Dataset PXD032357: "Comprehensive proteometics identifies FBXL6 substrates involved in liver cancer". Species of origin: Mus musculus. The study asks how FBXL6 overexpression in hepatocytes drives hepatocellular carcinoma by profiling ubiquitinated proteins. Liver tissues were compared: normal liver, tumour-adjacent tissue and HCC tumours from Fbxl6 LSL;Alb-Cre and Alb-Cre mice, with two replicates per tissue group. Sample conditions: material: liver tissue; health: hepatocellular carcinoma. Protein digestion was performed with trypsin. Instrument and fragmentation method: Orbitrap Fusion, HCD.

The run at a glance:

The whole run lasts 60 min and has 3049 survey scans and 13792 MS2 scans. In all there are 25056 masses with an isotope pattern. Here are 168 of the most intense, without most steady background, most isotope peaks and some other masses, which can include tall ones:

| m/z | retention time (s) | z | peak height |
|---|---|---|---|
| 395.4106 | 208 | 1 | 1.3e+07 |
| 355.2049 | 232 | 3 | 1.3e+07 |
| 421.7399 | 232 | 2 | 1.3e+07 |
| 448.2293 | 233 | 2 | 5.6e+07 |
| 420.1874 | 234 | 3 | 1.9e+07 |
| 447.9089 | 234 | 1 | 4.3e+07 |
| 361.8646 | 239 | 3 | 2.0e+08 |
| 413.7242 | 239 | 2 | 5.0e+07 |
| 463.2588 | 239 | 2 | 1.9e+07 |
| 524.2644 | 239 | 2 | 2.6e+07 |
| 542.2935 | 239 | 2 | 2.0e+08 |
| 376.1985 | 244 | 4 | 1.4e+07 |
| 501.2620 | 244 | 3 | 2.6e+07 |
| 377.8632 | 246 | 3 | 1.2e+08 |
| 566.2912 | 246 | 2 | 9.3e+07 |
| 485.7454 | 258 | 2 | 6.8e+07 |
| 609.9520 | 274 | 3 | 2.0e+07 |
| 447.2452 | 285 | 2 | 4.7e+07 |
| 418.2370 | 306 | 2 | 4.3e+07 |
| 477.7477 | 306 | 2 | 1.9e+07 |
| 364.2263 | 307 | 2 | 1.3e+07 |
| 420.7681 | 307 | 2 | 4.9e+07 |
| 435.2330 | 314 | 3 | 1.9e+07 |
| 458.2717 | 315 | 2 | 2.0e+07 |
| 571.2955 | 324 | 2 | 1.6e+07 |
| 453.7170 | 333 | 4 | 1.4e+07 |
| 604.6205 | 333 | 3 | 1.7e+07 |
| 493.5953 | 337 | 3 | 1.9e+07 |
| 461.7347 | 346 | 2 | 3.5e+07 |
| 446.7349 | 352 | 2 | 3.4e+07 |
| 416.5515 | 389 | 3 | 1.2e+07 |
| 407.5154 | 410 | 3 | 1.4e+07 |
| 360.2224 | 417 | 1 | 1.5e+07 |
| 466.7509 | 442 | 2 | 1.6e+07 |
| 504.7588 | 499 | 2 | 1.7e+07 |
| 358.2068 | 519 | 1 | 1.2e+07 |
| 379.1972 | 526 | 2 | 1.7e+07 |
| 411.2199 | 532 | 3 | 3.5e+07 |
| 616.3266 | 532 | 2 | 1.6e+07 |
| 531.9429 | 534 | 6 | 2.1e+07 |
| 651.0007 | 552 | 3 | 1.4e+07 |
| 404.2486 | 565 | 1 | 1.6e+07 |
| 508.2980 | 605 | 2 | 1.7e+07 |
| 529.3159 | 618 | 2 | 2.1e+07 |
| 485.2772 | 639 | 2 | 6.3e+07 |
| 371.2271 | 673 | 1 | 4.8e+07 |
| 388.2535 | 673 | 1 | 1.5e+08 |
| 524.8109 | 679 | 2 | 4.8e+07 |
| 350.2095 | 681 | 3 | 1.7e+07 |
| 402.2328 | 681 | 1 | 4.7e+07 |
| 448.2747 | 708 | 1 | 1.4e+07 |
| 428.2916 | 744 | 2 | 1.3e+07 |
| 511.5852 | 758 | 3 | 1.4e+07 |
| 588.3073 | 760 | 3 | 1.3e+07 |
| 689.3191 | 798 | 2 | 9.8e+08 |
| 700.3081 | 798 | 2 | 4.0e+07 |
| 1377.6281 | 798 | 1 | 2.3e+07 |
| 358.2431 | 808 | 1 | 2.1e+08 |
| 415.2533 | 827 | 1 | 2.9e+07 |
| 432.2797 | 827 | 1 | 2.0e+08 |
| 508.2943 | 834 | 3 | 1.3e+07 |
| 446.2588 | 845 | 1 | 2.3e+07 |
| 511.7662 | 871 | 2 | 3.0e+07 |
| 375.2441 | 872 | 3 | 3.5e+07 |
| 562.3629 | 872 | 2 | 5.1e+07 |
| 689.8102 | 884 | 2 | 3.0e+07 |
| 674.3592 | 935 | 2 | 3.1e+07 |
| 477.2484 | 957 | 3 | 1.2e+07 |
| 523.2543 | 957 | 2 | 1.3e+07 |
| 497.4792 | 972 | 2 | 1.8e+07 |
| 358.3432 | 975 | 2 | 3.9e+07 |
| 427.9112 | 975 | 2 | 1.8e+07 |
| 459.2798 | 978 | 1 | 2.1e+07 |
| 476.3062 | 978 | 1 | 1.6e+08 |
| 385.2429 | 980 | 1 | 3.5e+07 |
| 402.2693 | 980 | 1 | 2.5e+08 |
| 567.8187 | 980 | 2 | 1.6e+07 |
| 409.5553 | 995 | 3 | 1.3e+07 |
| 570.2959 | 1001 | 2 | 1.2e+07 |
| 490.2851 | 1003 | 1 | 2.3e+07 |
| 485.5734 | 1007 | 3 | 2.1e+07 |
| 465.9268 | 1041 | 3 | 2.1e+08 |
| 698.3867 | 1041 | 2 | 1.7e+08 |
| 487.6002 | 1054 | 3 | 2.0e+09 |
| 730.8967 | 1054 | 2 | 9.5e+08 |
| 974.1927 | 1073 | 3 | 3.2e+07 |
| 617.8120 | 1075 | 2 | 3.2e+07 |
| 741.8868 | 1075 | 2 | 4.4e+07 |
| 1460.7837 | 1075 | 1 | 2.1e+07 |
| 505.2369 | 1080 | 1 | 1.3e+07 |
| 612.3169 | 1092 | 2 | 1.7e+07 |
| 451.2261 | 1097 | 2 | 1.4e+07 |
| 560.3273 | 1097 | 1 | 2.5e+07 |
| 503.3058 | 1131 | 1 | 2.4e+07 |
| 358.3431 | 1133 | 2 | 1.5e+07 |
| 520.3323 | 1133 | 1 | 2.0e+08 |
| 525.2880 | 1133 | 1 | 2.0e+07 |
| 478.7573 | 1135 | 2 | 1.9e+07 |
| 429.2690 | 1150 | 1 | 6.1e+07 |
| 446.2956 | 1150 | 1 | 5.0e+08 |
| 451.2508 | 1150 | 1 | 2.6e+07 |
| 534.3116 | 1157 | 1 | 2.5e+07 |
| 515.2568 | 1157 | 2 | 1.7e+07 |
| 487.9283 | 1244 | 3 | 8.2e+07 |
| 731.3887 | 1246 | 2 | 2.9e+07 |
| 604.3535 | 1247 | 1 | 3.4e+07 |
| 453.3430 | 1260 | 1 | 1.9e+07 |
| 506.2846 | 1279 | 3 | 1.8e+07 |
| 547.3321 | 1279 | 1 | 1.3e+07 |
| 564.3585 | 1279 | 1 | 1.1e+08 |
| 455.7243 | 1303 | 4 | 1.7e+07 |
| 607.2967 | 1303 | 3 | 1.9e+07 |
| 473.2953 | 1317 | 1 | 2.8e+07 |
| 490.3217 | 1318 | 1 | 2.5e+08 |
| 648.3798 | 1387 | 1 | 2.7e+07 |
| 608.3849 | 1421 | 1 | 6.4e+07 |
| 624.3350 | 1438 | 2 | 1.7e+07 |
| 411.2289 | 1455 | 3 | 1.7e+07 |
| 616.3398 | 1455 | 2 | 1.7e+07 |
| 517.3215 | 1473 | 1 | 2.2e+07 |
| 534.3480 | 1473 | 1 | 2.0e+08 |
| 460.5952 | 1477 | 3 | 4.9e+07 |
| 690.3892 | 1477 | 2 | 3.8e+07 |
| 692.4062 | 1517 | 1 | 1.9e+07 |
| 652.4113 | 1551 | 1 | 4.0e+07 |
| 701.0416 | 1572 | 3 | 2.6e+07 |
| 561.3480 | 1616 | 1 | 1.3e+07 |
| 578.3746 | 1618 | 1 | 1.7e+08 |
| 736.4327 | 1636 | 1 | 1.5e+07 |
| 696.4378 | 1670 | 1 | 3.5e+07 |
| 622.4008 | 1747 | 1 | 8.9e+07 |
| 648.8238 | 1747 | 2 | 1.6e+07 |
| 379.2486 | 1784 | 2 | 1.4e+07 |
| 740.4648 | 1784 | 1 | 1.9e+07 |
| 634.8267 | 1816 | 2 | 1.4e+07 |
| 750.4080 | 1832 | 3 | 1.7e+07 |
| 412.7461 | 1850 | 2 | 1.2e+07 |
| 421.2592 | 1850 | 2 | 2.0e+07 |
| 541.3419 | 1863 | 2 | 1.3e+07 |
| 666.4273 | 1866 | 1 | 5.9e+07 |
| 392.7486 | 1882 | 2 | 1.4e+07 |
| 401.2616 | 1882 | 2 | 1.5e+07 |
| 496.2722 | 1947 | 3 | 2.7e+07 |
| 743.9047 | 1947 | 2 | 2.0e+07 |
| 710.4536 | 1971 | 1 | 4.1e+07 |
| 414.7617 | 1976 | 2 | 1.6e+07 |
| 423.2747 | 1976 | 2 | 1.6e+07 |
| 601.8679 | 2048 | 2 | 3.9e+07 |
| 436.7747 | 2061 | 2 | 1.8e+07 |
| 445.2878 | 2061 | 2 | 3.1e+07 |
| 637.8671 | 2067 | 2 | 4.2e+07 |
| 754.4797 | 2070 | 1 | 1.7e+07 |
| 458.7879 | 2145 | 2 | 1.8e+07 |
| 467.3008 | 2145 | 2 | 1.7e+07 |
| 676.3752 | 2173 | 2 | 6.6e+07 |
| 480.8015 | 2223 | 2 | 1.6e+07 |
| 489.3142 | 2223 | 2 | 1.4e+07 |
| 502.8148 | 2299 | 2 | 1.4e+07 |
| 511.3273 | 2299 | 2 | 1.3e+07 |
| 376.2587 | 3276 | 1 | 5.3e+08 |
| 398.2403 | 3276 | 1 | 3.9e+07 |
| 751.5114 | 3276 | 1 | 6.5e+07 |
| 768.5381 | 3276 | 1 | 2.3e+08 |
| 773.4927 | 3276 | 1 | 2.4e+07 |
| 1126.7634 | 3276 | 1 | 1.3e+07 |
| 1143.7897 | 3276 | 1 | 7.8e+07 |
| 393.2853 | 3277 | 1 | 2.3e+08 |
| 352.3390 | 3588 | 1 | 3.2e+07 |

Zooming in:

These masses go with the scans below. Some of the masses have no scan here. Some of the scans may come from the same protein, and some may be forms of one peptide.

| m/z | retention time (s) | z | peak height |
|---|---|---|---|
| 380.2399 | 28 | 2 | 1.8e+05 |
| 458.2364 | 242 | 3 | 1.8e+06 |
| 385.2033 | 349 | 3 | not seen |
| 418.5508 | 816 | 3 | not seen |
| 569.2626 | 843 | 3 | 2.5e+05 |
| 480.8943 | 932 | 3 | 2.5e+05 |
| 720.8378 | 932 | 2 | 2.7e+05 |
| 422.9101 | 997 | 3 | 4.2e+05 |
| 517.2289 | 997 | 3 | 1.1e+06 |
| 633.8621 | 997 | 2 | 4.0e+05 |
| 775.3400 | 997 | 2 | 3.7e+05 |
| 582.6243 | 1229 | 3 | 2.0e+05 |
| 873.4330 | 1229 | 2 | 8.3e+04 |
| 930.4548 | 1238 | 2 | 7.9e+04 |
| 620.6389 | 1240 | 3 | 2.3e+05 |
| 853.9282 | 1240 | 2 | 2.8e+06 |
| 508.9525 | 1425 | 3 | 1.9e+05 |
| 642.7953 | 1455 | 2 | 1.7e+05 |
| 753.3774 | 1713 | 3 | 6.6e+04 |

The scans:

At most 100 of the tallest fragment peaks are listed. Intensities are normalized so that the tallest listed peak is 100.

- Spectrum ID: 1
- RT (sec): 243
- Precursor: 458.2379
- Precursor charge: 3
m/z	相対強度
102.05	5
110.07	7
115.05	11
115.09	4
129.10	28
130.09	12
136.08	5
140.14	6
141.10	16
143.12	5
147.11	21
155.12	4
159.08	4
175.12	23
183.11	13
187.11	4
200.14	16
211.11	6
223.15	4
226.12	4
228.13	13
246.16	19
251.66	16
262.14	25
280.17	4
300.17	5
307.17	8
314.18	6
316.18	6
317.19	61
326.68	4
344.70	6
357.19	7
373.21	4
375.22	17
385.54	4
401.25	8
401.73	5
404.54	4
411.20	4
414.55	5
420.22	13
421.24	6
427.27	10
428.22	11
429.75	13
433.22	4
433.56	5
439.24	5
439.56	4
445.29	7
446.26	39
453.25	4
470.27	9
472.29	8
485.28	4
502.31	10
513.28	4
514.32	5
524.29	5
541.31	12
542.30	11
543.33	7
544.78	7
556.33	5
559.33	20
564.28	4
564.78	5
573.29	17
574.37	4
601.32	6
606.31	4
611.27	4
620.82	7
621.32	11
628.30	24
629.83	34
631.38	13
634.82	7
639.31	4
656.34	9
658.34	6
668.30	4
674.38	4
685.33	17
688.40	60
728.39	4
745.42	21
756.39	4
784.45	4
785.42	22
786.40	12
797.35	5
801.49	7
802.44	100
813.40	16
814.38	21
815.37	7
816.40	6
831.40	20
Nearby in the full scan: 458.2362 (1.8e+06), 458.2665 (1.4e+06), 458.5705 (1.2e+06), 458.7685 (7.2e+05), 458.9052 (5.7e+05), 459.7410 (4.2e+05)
Best hit: NLREDGEK(+114.04)AAR 90%
Source protein: Guanine nucleotide-binding protein G(i) subunit alpha-1 (Gnai1, B2RSH2) (or a close relative)
Fragment assignments: 102.05 immonium E, 175.12 y1, 200.14 a2, 211.11 b2-NH3, 228.13 b2, 246.16 y2, 280.17 y4++, 300.17 y3-NH3, 317.19 y3, 344.70 y5++, 420.22 y10+++, 485.28 a4, 513.28 b4, 542.30 y4-NH3, 559.33 y4, 564.28 b9++, 564.78 y9-NH3++, 573.29 y9++, 611.27 b5-NH3, 620.82 y10-H2O++, 621.32 y10-NH3++, 628.30 b5, 629.83 y10++, 668.30 b6-NH3, 685.33 b6, 797.35 b7-NH3, 814.38 b7

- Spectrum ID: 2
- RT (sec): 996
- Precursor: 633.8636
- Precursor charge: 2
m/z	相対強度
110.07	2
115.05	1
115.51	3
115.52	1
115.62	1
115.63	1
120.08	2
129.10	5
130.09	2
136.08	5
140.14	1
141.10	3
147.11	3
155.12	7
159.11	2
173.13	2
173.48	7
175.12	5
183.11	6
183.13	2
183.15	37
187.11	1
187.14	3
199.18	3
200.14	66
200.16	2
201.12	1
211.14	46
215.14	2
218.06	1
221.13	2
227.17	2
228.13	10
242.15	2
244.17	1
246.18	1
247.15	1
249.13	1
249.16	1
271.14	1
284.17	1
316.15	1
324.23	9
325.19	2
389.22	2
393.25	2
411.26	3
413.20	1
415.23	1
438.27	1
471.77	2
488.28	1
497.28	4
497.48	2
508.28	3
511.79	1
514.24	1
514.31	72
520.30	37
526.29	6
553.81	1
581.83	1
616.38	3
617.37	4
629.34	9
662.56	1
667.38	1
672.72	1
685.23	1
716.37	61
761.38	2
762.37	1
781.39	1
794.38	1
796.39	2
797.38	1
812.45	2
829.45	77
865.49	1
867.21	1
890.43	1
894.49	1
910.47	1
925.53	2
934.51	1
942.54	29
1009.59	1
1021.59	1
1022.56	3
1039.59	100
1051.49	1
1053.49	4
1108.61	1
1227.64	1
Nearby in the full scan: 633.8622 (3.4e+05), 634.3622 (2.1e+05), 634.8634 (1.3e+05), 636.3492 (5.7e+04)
Best hit: NIPLISDPK(+114.04)R 99%
Source protein: Peroxiredoxin-1 (Prdx1, P35700)
Fragment assignments: 173.13 int. IS-CO, 175.12 y1, 183.11 int. IS-H2O, 183.15 int. IP-CO, 199.18 int. LI-CO, 200.14 a2, 201.12 int. IS, 211.14 int. IP, 227.17 int. LI, 228.13 b2, 316.15 int. ISD, 324.23 int. IPL, 325.19 b3, 411.26 int. PLIS, 413.20 int. ISDP, 415.23 y6++, 438.27 b4, 471.77 y7++, 497.28 y3-NH3, 514.31 y3, 520.30 y8++, 526.29 int. PLISD, 629.34 y4, 716.37 y5, 829.45 y6, 942.54 y7, 1022.56 y8-NH3, 1039.59 y8

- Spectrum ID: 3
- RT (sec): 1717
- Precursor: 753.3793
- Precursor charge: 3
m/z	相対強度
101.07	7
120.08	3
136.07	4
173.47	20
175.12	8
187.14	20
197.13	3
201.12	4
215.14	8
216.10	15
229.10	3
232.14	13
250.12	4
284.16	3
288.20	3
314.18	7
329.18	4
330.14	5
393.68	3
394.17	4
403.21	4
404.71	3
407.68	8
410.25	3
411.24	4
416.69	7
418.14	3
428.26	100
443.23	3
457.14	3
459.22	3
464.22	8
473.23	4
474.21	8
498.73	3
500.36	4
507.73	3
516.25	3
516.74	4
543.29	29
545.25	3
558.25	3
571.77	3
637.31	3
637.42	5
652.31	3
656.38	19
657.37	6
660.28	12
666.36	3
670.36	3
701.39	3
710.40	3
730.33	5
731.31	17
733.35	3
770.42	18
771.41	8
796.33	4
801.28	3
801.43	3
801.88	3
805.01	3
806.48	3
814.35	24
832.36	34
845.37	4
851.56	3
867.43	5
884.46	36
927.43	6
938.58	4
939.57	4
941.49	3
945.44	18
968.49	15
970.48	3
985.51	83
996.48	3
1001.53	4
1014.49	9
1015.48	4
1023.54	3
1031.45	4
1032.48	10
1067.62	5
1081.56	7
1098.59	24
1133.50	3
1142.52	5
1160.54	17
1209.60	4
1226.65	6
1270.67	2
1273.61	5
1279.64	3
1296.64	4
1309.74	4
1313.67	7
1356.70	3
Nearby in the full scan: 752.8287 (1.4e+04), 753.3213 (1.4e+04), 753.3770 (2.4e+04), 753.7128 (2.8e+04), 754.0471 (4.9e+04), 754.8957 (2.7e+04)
Best hit: K(+114.04)AC(+57.02)ADATLSQITNNIDPVGR 99%
Source protein: Guanine nucleotide-binding protein G(I)/G(S)/G(T) subunit beta-1 (Gnb1, P62874)
Fragment assignments: 101.07 immonium Q, 175.12 y1, 187.14 int. TL-CO, 197.13 int. PV, 201.12 int. LS, 215.14 int. TL, 216.10 int. SQ, 229.10 b3-NH3++, 232.14 y2, 314.18 b2, 329.18 int. LSQ, 330.14 int. TNN, 407.68 b7-H2O++, 410.25 y4-H2O, 411.24 y4-NH3, 416.69 b7++, 428.26 y4, 443.23 int. ITNN, 464.22 b8-H2O++, 473.23 b8++, 474.21 b3, 507.73 b9-H2O++, 516.74 b9++, 543.29 y5, 545.25 b4, 571.77 b10-H2O++, 637.31 b11++, 656.38 y6, 660.28 b5, 731.31 b6, 770.42 y7, 801.88 b14++, 814.35 b7-H2O, 832.36 b7, 867.43 y8-NH3, 884.46 y8, 927.43 b8-H2O, 945.44 b8, 968.49 y9-NH3, 985.51 y9, 1032.48 b9, 1081.56 y10-NH3, 1098.59 y10, 1142.52 b10-H2O, 1160.54 b10, 1226.65 y11, 1273.61 b11, 1296.64 y12-NH3, 1313.67 y12

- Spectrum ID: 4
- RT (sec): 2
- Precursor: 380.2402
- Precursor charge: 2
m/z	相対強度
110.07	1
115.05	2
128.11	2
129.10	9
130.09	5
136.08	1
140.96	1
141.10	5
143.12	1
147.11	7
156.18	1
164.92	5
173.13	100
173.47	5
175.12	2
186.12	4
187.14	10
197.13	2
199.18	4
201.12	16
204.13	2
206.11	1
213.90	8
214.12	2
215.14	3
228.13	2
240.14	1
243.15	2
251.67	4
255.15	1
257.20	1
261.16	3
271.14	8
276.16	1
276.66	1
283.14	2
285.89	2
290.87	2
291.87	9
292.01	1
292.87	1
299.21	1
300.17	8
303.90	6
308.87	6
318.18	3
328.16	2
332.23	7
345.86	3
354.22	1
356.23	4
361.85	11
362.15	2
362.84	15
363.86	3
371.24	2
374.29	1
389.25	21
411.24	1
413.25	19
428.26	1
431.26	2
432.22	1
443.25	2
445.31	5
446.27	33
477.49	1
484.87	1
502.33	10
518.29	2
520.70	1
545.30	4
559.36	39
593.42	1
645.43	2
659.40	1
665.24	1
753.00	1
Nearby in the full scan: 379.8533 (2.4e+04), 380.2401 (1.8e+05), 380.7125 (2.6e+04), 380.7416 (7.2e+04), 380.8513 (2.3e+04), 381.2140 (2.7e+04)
Best hit: TVLGLTR 55% / SLLGTLR 20% / none of these 25%
The fragments do not clearly separate these candidates.
Source protein: Olfactory receptor (Or51e1, Q8VGZ7), if the peptide is right
Fragment assignments (best match): 173.13 a2, 175.12 y1, 187.14 int. LT-CO, 197.13 int. LT-H2O, 201.12 b2, 215.14 int. LT, 276.16 y2, 371.24 y3-H2O, 389.25 y3, 428.26 y4-H2O, 446.27 y4, 559.36 y5

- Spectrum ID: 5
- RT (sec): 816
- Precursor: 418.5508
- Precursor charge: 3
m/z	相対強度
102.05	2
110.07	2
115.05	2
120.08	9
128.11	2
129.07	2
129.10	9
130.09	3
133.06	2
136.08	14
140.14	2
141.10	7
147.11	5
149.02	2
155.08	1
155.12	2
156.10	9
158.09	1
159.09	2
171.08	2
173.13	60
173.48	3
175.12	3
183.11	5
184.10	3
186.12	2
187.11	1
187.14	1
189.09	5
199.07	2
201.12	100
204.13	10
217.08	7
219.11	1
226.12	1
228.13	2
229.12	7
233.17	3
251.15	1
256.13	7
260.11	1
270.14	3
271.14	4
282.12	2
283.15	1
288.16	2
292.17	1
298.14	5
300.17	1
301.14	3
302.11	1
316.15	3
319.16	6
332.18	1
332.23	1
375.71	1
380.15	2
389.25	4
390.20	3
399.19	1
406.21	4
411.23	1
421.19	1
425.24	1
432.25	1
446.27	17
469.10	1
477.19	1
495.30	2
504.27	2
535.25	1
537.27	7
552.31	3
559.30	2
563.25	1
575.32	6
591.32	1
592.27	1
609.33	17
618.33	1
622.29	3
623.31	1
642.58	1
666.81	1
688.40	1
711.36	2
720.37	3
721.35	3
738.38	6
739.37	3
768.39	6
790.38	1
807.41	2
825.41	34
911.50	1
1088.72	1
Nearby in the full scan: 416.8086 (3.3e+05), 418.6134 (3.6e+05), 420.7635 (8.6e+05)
Best hit: DISLSEYK(+114.04)GK 99%
Source protein: Peroxiredoxin-1 (Prdx1, P35700)
Fragment assignments: 102.05 immonium E, 129.10 y1-H2O, 130.09 y1-NH3, 136.08 immonium Y, 147.11 y1, 186.12 y2-H2O, 187.11 y2-NH3, 189.09 int. SE-CO, 199.07 int. SE-H2O, 201.12 a2, 204.13 y2, 217.08 int. SE, 229.12 b2, 288.16 a3, 298.14 b3-H2O, 300.17 int. K(+114.04)G, 316.15 b3, 380.15 int. SEY, 406.21 int. YK(+114.04), 446.27 y3, 535.25 int. EYK(+114.04), 592.27 int. EYK(+114.04)G, 609.33 y4, 720.37 y5-H2O, 721.35 y5-NH3, 738.38 y5, 807.41 y6-H2O, 825.41 y6

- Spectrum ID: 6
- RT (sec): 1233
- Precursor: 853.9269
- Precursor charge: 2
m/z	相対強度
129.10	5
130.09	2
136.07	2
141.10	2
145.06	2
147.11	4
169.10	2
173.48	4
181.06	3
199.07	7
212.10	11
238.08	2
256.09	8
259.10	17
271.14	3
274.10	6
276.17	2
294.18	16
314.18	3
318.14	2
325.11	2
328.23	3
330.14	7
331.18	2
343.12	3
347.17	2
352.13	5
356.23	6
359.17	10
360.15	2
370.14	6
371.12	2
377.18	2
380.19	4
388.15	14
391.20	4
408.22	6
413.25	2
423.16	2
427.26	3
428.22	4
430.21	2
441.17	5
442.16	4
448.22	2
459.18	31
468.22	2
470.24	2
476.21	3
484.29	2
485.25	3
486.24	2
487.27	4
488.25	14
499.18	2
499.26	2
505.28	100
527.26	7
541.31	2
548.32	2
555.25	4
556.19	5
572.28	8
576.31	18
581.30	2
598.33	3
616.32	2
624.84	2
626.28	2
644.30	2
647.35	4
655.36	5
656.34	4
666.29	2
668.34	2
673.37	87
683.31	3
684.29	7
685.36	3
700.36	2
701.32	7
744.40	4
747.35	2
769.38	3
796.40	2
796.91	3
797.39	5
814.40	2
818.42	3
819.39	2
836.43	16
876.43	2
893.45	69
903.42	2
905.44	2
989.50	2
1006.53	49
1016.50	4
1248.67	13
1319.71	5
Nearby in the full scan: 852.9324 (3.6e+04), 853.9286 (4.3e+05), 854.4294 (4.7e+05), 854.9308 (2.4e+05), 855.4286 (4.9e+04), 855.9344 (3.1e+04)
Best hit: (+42.01)-SSGNAK(+114.04)IGYPAPNFK 99%
Source protein: Peroxiredoxin-1 (Prdx1, P35700)
Fragment assignments: 129.10 y1-H2O, 130.09 y1-NH3, 136.07 immonium Y, 141.10 int. PA-CO, 145.06 int. SG, 147.11 y1, 169.10 int. PA, 199.07 b2-H2O, 212.10 int. PN, 256.09 b3-H2O, 259.10 int. SGN, 274.10 b3, 276.17 y2-H2O, 294.18 y2, 314.18 int. AK(+114.04), 318.14 int. GYP, 328.23 int. K(+114.04)I-CO, 330.14 int. SGNA, 356.23 int. K(+114.04)I, 359.17 int. PNF, 370.14 b4-H2O, 371.12 b4-NH3, 380.19 int. PAPN, 388.15 b4, 391.20 y3-NH3, 408.22 y3, 413.25 int. K(+114.04)IG, 427.26 int. AK(+114.04)I, 428.22 int. NAK(+114.04), 430.21 int. APNF, 441.17 b5-H2O, 442.16 b5-NH3, 459.18 b5, 484.29 int. AK(+114.04)IG, 485.25 int. GNAK(+114.04), 487.27 y4-H2O, 488.25 y4-NH3, 505.28 y4, 527.26 int. PAPNF, 541.31 int. NAK(+114.04)I, 576.31 y5, 624.84 y10++, 656.34 y6-NH3, 673.37 y6, 683.31 b6-H2O, 684.29 b6-NH3, 701.32 b6, 796.40 b7-H2O, 814.40 b7, 836.43 y7, 876.43 y8-NH3, 893.45 y8, 1006.53 y9, 1248.67 y10, 1319.71 y11

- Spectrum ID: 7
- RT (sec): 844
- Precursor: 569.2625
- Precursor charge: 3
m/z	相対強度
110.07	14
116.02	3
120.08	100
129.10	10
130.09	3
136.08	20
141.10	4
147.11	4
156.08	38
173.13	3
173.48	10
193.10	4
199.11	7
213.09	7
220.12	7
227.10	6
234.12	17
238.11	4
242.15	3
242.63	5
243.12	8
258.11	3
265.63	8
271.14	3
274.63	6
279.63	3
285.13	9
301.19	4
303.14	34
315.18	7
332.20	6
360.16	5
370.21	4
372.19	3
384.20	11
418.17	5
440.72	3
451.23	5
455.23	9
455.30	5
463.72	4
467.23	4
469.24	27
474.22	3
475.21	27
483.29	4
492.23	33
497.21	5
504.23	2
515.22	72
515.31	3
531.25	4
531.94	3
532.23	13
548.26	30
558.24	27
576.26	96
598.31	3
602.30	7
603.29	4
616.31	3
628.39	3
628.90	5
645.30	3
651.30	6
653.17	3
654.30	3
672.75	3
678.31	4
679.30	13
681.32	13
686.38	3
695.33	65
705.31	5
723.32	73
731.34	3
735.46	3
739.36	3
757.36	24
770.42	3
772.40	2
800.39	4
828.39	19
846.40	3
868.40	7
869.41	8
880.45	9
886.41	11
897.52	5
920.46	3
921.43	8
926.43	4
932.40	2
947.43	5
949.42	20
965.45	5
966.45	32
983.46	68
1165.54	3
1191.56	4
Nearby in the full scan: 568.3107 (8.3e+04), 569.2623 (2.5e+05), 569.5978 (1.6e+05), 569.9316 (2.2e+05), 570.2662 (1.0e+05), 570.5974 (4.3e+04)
Best hit: RTGC(+57.02)TFPEK(+114.04)PDFH 99%
Source protein: Adenosine kinase (Adk, P55264)
Fragment assignments: 110.07 immonium H, 120.08 immonium F, 156.08 y1, 199.11 int. PE-CO, 213.09 int. PD, 227.10 int. PE, 238.11 b4++, 258.11 y4++, 279.63 b5-H2O++, 285.13 y2-H2O, 303.14 y2, 315.18 b3, 360.16 int. PDF, 372.19 int. EK(+114.04), 418.17 y3, 451.23 int. PEK(+114.04)-H2O, 469.24 int. PEK(+114.04), 475.21 b4, 492.23 y7++, 497.21 y4-H2O, 515.22 y4, 548.26 a5, 558.24 b5-H2O, 576.26 b5, 681.32 int. PEK(+114.04)PD, 695.33 a6, 705.31 b6-H2O, 723.32 b6, 739.36 y5-H2O, 757.36 y5, 828.39 int. PEK(+114.04)PDF, 868.40 y6-H2O, 869.41 y6-H2O iso1, 886.41 y6, 921.43 a8, 932.40 b8-NH3, 949.42 b8, 965.45 y7-H2O, 983.46 y7, 1191.56 b9

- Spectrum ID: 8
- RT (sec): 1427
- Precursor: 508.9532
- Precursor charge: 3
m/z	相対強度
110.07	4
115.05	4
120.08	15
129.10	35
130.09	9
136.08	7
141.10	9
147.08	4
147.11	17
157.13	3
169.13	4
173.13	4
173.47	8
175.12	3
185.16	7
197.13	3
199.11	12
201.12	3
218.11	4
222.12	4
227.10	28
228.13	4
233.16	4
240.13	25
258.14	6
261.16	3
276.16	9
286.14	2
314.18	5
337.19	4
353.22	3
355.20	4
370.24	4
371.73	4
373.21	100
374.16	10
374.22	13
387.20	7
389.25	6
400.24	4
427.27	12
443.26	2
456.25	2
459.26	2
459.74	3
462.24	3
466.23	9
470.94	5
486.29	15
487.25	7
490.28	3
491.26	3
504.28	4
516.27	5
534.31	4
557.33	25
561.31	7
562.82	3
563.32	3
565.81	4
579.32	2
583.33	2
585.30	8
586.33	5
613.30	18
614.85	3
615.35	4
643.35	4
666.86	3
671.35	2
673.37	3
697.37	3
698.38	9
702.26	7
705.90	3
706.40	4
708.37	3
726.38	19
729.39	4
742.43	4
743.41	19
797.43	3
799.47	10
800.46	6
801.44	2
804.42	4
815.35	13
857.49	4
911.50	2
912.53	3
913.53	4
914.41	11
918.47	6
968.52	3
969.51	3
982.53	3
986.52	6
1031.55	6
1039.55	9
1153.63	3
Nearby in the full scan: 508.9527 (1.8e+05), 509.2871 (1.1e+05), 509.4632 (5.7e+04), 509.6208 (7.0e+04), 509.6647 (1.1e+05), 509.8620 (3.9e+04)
Best hit: (-17.03)-QKPEFLK(+114.04)AIPEK 99%
Source protein: Glutathione S-transferase Mu 3 (Gstm3, P19639)
Fragment assignments: 120.08 immonium F, 129.10 y1-H2O, 130.09 y1-NH3, 147.11 y1, 199.11 int. PE-CO, 222.12 b2-H2O, 227.10 int. PE, 233.16 int. FL-CO, 240.13 b2, 258.14 y2-H2O, 261.16 int. FL, 276.16 y2, 314.18 int. K(+114.04)A, 337.19 b3, 355.20 y3-H2O, 373.21 y3, 400.24 y6++, 427.27 int. LK(+114.04)A, 466.23 b4, 486.29 y4, 557.33 y5, 585.30 a5, 586.33 y9-NH3++, 613.30 b5, 698.38 a6, 708.37 b6-H2O, 726.38 b6, 729.39 int. PEFLK(+114.04), 799.47 y6, 968.52 b7, 1039.55 b8

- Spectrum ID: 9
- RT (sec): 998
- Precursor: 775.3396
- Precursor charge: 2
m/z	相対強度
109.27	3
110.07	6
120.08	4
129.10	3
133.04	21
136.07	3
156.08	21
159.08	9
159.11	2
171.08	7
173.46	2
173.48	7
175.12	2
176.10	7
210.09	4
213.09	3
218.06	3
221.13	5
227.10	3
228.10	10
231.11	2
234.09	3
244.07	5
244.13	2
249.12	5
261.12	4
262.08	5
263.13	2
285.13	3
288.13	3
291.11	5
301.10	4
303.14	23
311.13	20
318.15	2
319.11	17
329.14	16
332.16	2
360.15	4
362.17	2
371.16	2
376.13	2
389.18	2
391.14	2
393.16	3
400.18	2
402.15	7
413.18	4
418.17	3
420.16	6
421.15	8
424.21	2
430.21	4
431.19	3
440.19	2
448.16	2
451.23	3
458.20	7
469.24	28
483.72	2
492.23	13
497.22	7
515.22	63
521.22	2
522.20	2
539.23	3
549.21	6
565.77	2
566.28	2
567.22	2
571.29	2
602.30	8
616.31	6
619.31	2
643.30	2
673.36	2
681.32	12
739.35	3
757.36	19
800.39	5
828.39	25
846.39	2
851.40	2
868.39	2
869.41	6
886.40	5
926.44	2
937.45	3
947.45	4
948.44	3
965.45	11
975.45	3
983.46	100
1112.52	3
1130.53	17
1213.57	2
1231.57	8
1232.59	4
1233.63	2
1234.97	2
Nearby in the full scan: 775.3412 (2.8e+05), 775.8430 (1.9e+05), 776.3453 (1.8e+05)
Relative to scan 7, the neutral mass is about 156.10 Da lighter. The peaks in common include scan 7's y1, y2, y3, y4, y5, y6, y7 and y7++. Moved by the same mass: scan 7's b3 to 159.08 (b2 here), b4 to 319.11 (b3 here), b5 to 420.16 (b4 here), b6 to 567.22 (b5 here).
Best hit: TGC(+57.02)TFPEK(+114.04)PDFH 99%
Source protein: Adenosine kinase (Adk, P55264)
Fragment assignments: 110.07 immonium H, 120.08 immonium F, 133.04 immonium C(cam), 156.08 y1, 159.08 b2, 213.09 int. PD, 218.06 int. GC(+57.02), 221.13 int. TF-CO, 227.10 int. PE, 231.11 int. TF-H2O, 234.09 int. C(+57.02)T-CO, 244.07 int. C(+57.02)T-H2O, 249.12 int. TF, 262.08 int. C(+57.02)T, 285.13 y2-H2O, 291.11 a3, 301.10 b3-H2O, 303.14 y2, 319.11 b3, 360.15 int. PDF, 402.15 b4-H2O, 418.17 y3, 420.16 b4, 451.23 int. PEK(+114.04)-H2O, 469.24 int. PEK(+114.04), 483.72 y7-NH3++, 492.23 y7++, 497.22 y4-H2O, 515.22 y4, 539.23 a5, 549.21 b5-H2O, 565.77 y8++, 567.22 b5, 602.30 int. K(+114.04)PDF, 616.31 int. FPEK(+114.04), 681.32 int. PEK(+114.04)PD, 739.35 y5-H2O, 757.36 y5, 828.39 int. PEK(+114.04)PDF, 868.39 y6-H2O, 886.40 y6, 965.45 y7-H2O, 983.46 y7, 1112.52 y8-H2O, 1130.53 y8, 1213.57 y9-H2O, 1231.57 y9

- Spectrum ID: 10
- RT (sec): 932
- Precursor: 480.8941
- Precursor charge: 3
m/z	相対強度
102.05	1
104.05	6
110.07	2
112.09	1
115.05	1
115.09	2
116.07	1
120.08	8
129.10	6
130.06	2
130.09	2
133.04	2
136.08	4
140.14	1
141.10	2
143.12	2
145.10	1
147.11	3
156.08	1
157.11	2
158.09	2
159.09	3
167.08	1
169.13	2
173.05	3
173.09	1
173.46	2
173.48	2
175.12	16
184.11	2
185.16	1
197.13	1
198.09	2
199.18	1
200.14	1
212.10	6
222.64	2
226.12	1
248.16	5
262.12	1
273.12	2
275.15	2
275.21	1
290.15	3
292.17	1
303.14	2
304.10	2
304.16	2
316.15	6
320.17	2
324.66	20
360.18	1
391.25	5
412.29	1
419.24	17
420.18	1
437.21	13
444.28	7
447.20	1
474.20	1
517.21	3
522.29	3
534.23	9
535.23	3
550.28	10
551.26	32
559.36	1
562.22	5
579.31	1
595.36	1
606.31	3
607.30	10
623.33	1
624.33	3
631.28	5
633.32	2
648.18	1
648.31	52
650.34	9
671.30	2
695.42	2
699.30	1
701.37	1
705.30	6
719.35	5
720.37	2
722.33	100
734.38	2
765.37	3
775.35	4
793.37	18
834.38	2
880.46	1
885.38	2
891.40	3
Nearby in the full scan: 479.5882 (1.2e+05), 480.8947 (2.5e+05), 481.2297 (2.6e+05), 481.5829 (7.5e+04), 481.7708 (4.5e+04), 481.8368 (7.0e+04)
Best hit: RYVMGDAPNFDR 99%
Source protein: Glutathione S-transferase Mu 3 (Gstm3, P19639)
Fragment assignments: 104.05 immonium M, 112.09 immonium R-NH3, 120.08 immonium F, 136.08 immonium Y, 157.11 y1-H2O, 158.09 y1-NH3, 173.05 int. GD, 175.12 y1, 184.11 int. PN-CO, 212.10 int. PN, 262.12 int. NF, 273.12 y2-NH3, 290.15 y2, 292.17 a2, 303.14 b2-NH3, 304.10 int. MGD, 304.16 b5++, 316.15 y5-NH3++, 320.17 b2, 324.66 y5++, 360.18 y6++, 391.25 a3, 419.24 b3, 420.18 y3-NH3, 437.21 y3, 474.20 int. PNFD, 522.29 a4, 534.23 y4-NH3, 550.28 b4, 551.26 y4, 579.31 a5, 607.30 b5, 631.28 y5-NH3, 648.31 y5, 705.30 b6-NH3, 719.35 y6, 722.33 b6, 765.37 a7, 775.35 b7-H2O, 793.37 b7, 834.38 y7

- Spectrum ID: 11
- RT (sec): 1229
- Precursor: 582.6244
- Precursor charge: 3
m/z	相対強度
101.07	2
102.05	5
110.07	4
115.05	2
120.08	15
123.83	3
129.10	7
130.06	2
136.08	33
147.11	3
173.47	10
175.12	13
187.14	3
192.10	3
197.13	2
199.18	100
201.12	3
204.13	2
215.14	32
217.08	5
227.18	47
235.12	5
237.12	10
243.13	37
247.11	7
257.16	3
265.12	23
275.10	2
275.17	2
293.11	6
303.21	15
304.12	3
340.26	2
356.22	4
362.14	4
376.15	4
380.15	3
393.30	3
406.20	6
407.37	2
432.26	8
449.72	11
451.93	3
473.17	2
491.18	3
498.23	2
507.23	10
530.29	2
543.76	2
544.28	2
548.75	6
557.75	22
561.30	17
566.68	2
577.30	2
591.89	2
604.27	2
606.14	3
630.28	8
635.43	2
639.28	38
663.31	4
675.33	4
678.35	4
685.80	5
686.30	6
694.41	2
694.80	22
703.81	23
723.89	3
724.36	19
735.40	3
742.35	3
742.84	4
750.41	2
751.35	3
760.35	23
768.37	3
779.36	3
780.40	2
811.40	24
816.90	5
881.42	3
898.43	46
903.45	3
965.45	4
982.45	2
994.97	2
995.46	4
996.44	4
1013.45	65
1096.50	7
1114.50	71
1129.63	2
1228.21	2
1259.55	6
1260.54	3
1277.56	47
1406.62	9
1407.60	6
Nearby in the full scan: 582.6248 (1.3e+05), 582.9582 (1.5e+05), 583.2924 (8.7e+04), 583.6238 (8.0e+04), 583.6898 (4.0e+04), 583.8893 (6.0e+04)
Best hit: LLLEYTDSSYEEKR 99%
Source protein: Glutathione S-transferase Mu 3 (Gstm3, P19639)
Fragment assignments: 102.05 immonium E, 136.08 immonium Y, 175.12 y1, 199.18 a2, 215.14 int. LE-CO, 217.08 int. TD, 227.18 b2, 237.12 int. YT-CO, 243.13 int. LE, 247.11 int. YT-H2O, 265.12 int. YT, 275.10 int. EY-H2O, 293.11 int. EY, 303.21 y2, 304.12 int. TDS, 340.26 b3, 356.22 int. LLE, 406.20 y6++, 432.26 y3, 449.72 y7++, 498.23 y8-H2O++, 507.23 y8++, 548.75 y9-H2O++, 557.75 y9++, 561.30 y4, 630.28 y10-H2O++, 639.28 y10++, 694.80 y11-H2O++, 703.81 y11++, 724.36 y5, 751.35 y12-H2O++, 760.35 y12++, 811.40 y6, 816.90 y13++, 898.43 y7, 1013.45 y8, 1096.50 y9-H2O, 1114.50 y9, 1259.55 y10-H2O, 1260.54 y10-NH3, 1277.56 y10, 1406.62 y11

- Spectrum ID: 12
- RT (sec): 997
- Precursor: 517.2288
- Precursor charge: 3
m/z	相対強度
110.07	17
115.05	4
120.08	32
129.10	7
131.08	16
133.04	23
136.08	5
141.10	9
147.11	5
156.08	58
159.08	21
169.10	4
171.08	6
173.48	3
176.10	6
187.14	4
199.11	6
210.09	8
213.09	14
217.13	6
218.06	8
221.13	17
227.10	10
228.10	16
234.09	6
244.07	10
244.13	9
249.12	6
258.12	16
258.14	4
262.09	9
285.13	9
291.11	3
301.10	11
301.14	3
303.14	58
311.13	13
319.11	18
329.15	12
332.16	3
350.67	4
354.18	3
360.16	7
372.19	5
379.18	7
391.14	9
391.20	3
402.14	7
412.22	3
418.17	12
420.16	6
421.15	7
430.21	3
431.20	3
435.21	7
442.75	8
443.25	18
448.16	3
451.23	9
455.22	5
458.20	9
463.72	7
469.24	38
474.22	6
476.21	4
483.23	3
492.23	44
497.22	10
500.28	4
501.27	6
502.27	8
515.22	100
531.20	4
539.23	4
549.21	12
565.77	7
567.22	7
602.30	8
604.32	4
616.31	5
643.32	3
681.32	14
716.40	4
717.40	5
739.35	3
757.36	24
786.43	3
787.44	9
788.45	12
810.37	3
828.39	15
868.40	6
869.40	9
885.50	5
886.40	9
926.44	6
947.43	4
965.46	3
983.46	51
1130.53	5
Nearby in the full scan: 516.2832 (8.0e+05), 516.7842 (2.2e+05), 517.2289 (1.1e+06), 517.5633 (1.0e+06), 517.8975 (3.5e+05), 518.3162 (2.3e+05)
The same neutral mass as scan 9, in a different charge state and at about the same time. Recurring here: that scan's y3, y4, y5, y6, y7, y7++, y8 and y8++.
Best hit: TGC(+57.02)TFPEK(+114.04)PDFH 99%
Source protein: Adenosine kinase (Adk, P55264)
Fragment assignments: 110.07 immonium H, 120.08 immonium F, 131.08 a2, 133.04 immonium C(cam), 156.08 y1, 159.08 b2, 199.11 int. PE-CO, 213.09 int. PD, 218.06 int. GC(+57.02), 221.13 int. TF-CO, 227.10 int. PE, 234.09 int. C(+57.02)T-CO, 244.07 int. C(+57.02)T-H2O, 249.12 int. TF, 258.12 y4++, 262.09 int. C(+57.02)T, 285.13 y2-H2O, 291.11 a3, 301.10 b3-H2O, 303.14 y2, 319.11 b3, 354.18 int. EK(+114.04)-H2O, 360.16 int. PDF, 372.19 int. EK(+114.04), 379.18 y5++, 402.14 b4-H2O, 418.17 y3, 420.16 b4, 451.23 int. PEK(+114.04)-H2O, 455.22 int. K(+114.04)PD, 469.24 int. PEK(+114.04), 483.23 y7-H2O++, 492.23 y7++, 497.22 y4-H2O, 515.22 y4, 539.23 a5, 549.21 b5-H2O, 565.77 y8++, 567.22 b5, 616.31 int. FPEK(+114.04), 681.32 int. PEK(+114.04)PD, 739.35 y5-H2O, 757.36 y5, 828.39 int. PEK(+114.04)PDF, 868.40 y6-H2O, 886.40 y6, 965.46 y7-H2O, 983.46 y7, 1130.53 y8

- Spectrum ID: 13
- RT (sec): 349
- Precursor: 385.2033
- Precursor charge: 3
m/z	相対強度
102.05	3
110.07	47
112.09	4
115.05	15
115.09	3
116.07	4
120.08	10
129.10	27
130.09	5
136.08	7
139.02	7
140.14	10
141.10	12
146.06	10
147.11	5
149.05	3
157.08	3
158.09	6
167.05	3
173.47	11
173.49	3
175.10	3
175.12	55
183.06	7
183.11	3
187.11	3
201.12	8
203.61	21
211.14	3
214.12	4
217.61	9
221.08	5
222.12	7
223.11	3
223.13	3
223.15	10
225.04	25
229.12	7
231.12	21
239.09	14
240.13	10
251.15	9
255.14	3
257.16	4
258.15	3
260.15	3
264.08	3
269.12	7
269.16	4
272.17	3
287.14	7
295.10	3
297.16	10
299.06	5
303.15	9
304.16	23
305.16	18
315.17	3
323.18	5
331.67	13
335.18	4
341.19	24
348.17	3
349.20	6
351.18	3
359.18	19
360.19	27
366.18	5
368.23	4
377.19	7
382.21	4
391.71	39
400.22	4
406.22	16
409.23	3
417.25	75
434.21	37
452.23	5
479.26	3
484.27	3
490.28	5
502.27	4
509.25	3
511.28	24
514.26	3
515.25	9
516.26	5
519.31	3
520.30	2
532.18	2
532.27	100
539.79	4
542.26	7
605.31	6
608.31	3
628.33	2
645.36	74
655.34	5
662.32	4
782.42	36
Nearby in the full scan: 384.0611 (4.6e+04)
Best hit: EK(+114.04)HLDLER 99%
Source protein: Adenosine kinase (Adk, P55264)
Fragment assignments: 102.05 a1, 110.07 immonium H, 112.09 immonium R-NH3, 158.09 y1-NH3, 175.12 y1, 201.12 int. LD-CO, 223.15 int. HL-CO, 229.12 int. LD, 251.15 int. HL, 287.14 y2-NH3, 303.15 b4-NH3++, 304.16 y2, 323.18 y5++, 366.18 int. HLD, 391.71 y6++, 400.22 y3-NH3, 417.25 y3, 509.25 b3, 514.26 y4-H2O, 515.25 y4-NH3, 532.27 y4, 605.31 b4-NH3, 608.31 int. K(+114.04)HLD, 628.33 y5-NH3, 645.36 y5, 782.42 y6

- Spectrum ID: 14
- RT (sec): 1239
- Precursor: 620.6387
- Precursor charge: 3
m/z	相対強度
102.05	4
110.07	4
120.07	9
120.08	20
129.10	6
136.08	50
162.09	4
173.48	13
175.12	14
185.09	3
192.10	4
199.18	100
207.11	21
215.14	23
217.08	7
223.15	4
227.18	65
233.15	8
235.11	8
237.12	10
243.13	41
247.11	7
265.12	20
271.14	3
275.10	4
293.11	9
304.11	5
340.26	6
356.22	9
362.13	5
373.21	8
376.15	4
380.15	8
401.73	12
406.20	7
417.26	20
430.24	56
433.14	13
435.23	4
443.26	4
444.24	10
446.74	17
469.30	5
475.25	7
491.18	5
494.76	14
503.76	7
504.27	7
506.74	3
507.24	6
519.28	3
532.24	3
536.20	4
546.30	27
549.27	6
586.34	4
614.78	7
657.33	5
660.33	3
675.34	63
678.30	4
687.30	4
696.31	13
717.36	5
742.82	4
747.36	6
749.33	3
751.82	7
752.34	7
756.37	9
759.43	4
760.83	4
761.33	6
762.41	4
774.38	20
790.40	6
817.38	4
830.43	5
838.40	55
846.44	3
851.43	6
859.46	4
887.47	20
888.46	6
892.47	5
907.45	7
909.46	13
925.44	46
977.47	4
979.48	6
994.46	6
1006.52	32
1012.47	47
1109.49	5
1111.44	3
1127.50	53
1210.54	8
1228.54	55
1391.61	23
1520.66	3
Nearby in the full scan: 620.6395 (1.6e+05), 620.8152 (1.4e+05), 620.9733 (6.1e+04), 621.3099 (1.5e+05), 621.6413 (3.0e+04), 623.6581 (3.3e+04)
Compared with scan 11, the neutral mass is about 114.04 Da heavier. Shared peaks include scan 11's b2, b3 and y1. Shifted by that mass: that scan's y2 to 417.26, y3 to 546.30, y4 to 675.34, y5 to 838.40, y6 to 925.44.
Best hit: LLLEYTDSSYEEK(+114.04)R 99%
Source protein: Glutathione S-transferase Mu 3 (Gstm3, P19639)
Fragment assignments: 102.05 immonium E, 136.08 immonium Y, 175.12 y1, 199.18 a2, 215.14 int. LE-CO, 217.08 int. TD, 227.18 b2, 237.12 int. YT-CO, 243.13 int. LE, 247.11 int. YT-H2O, 265.12 int. YT, 275.10 int. EY-H2O, 293.11 int. EY, 304.11 int. TDS, 340.26 b3, 356.22 int. LLE, 362.13 int. YTD-H2O, 380.15 int. YTD, 406.20 int. LEY, 417.26 y2, 469.30 b4, 506.74 y7++, 519.28 int. LLEY, 546.30 y3, 614.78 y9++, 657.33 y4-H2O, 675.34 y4, 687.30 y10-H2O++, 696.31 y10++, 751.82 y11-H2O++, 760.83 y11++, 761.33 y11++ iso1, 830.43 b7-H2O, 838.40 y5, 925.44 y6, 994.46 y7-H2O, 1012.47 y7, 1109.49 y8-H2O, 1127.50 y8, 1210.54 y9-H2O, 1228.54 y9, 1391.61 y10, 1520.66 y11

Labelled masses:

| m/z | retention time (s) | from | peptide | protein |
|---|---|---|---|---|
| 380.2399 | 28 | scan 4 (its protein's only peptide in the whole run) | TVLGLTR (uncertain) | Or51e1, if the peptide is right (rests on one peptide) |
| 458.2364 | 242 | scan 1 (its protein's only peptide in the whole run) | NLREDGEK(+114.04)AAR | Gnai1 (or a close relative) (rests on one peptide) |
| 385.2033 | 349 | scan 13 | EK(+114.04)HLDLER | Adk |
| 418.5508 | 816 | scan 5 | DISLSEYK(+114.04)GK | Prdx1 |
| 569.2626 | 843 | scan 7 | RTGC(+57.02)TFPEK(+114.04)PDFH | Adk |
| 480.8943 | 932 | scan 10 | RYVMGDAPNFDR | Gstm3 |
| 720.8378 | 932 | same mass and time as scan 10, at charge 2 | RYVMGDAPNFDR | Gstm3 |
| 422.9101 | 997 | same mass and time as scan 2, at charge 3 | NIPLISDPK(+114.04)R | Prdx1 |
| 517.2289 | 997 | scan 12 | TGC(+57.02)TFPEK(+114.04)PDFH | Adk |
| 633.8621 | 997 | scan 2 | NIPLISDPK(+114.04)R | Prdx1 |
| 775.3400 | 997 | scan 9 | TGC(+57.02)TFPEK(+114.04)PDFH | Adk |
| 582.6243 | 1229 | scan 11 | LLLEYTDSSYEEKR | Gstm3 |
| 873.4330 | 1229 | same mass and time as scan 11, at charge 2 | LLLEYTDSSYEEKR | Gstm3 |
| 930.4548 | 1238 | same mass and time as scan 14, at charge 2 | LLLEYTDSSYEEK(+114.04)R | Gstm3 |
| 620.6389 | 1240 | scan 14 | LLLEYTDSSYEEK(+114.04)R | Gstm3 |
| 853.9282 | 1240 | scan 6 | (+42.01)-SSGNAK(+114.04)IGYPAPNFK | Prdx1 |
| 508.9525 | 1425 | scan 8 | (-17.03)-QKPEFLK(+114.04)AIPEK | Gstm3 |
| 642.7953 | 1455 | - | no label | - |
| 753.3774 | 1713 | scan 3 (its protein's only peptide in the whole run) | K(+114.04)AC(+57.02)ADATLSQITNNIDPVGR | Gnb1 (rests on one peptide) |

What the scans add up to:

- Scans 2, 5 and 6: 3 peptides of Peroxiredoxin-1 (Prdx1, P35700). These scans cover residues 2-16, 28-37 and 101-110 of its 199 residues.
- Scans 7, 9, 12 and 13: 3 peptides of Adenosine kinase (Adk, P55264). These scans cover residues 163-170 and 349-361 of its 361 residues.
- Scans 8, 10, 11 and 14: 3 peptides of Glutathione S-transferase Mu 3 (Gstm3, P19639). These scans cover residues 19-43 and 123-134 of its 218 residues.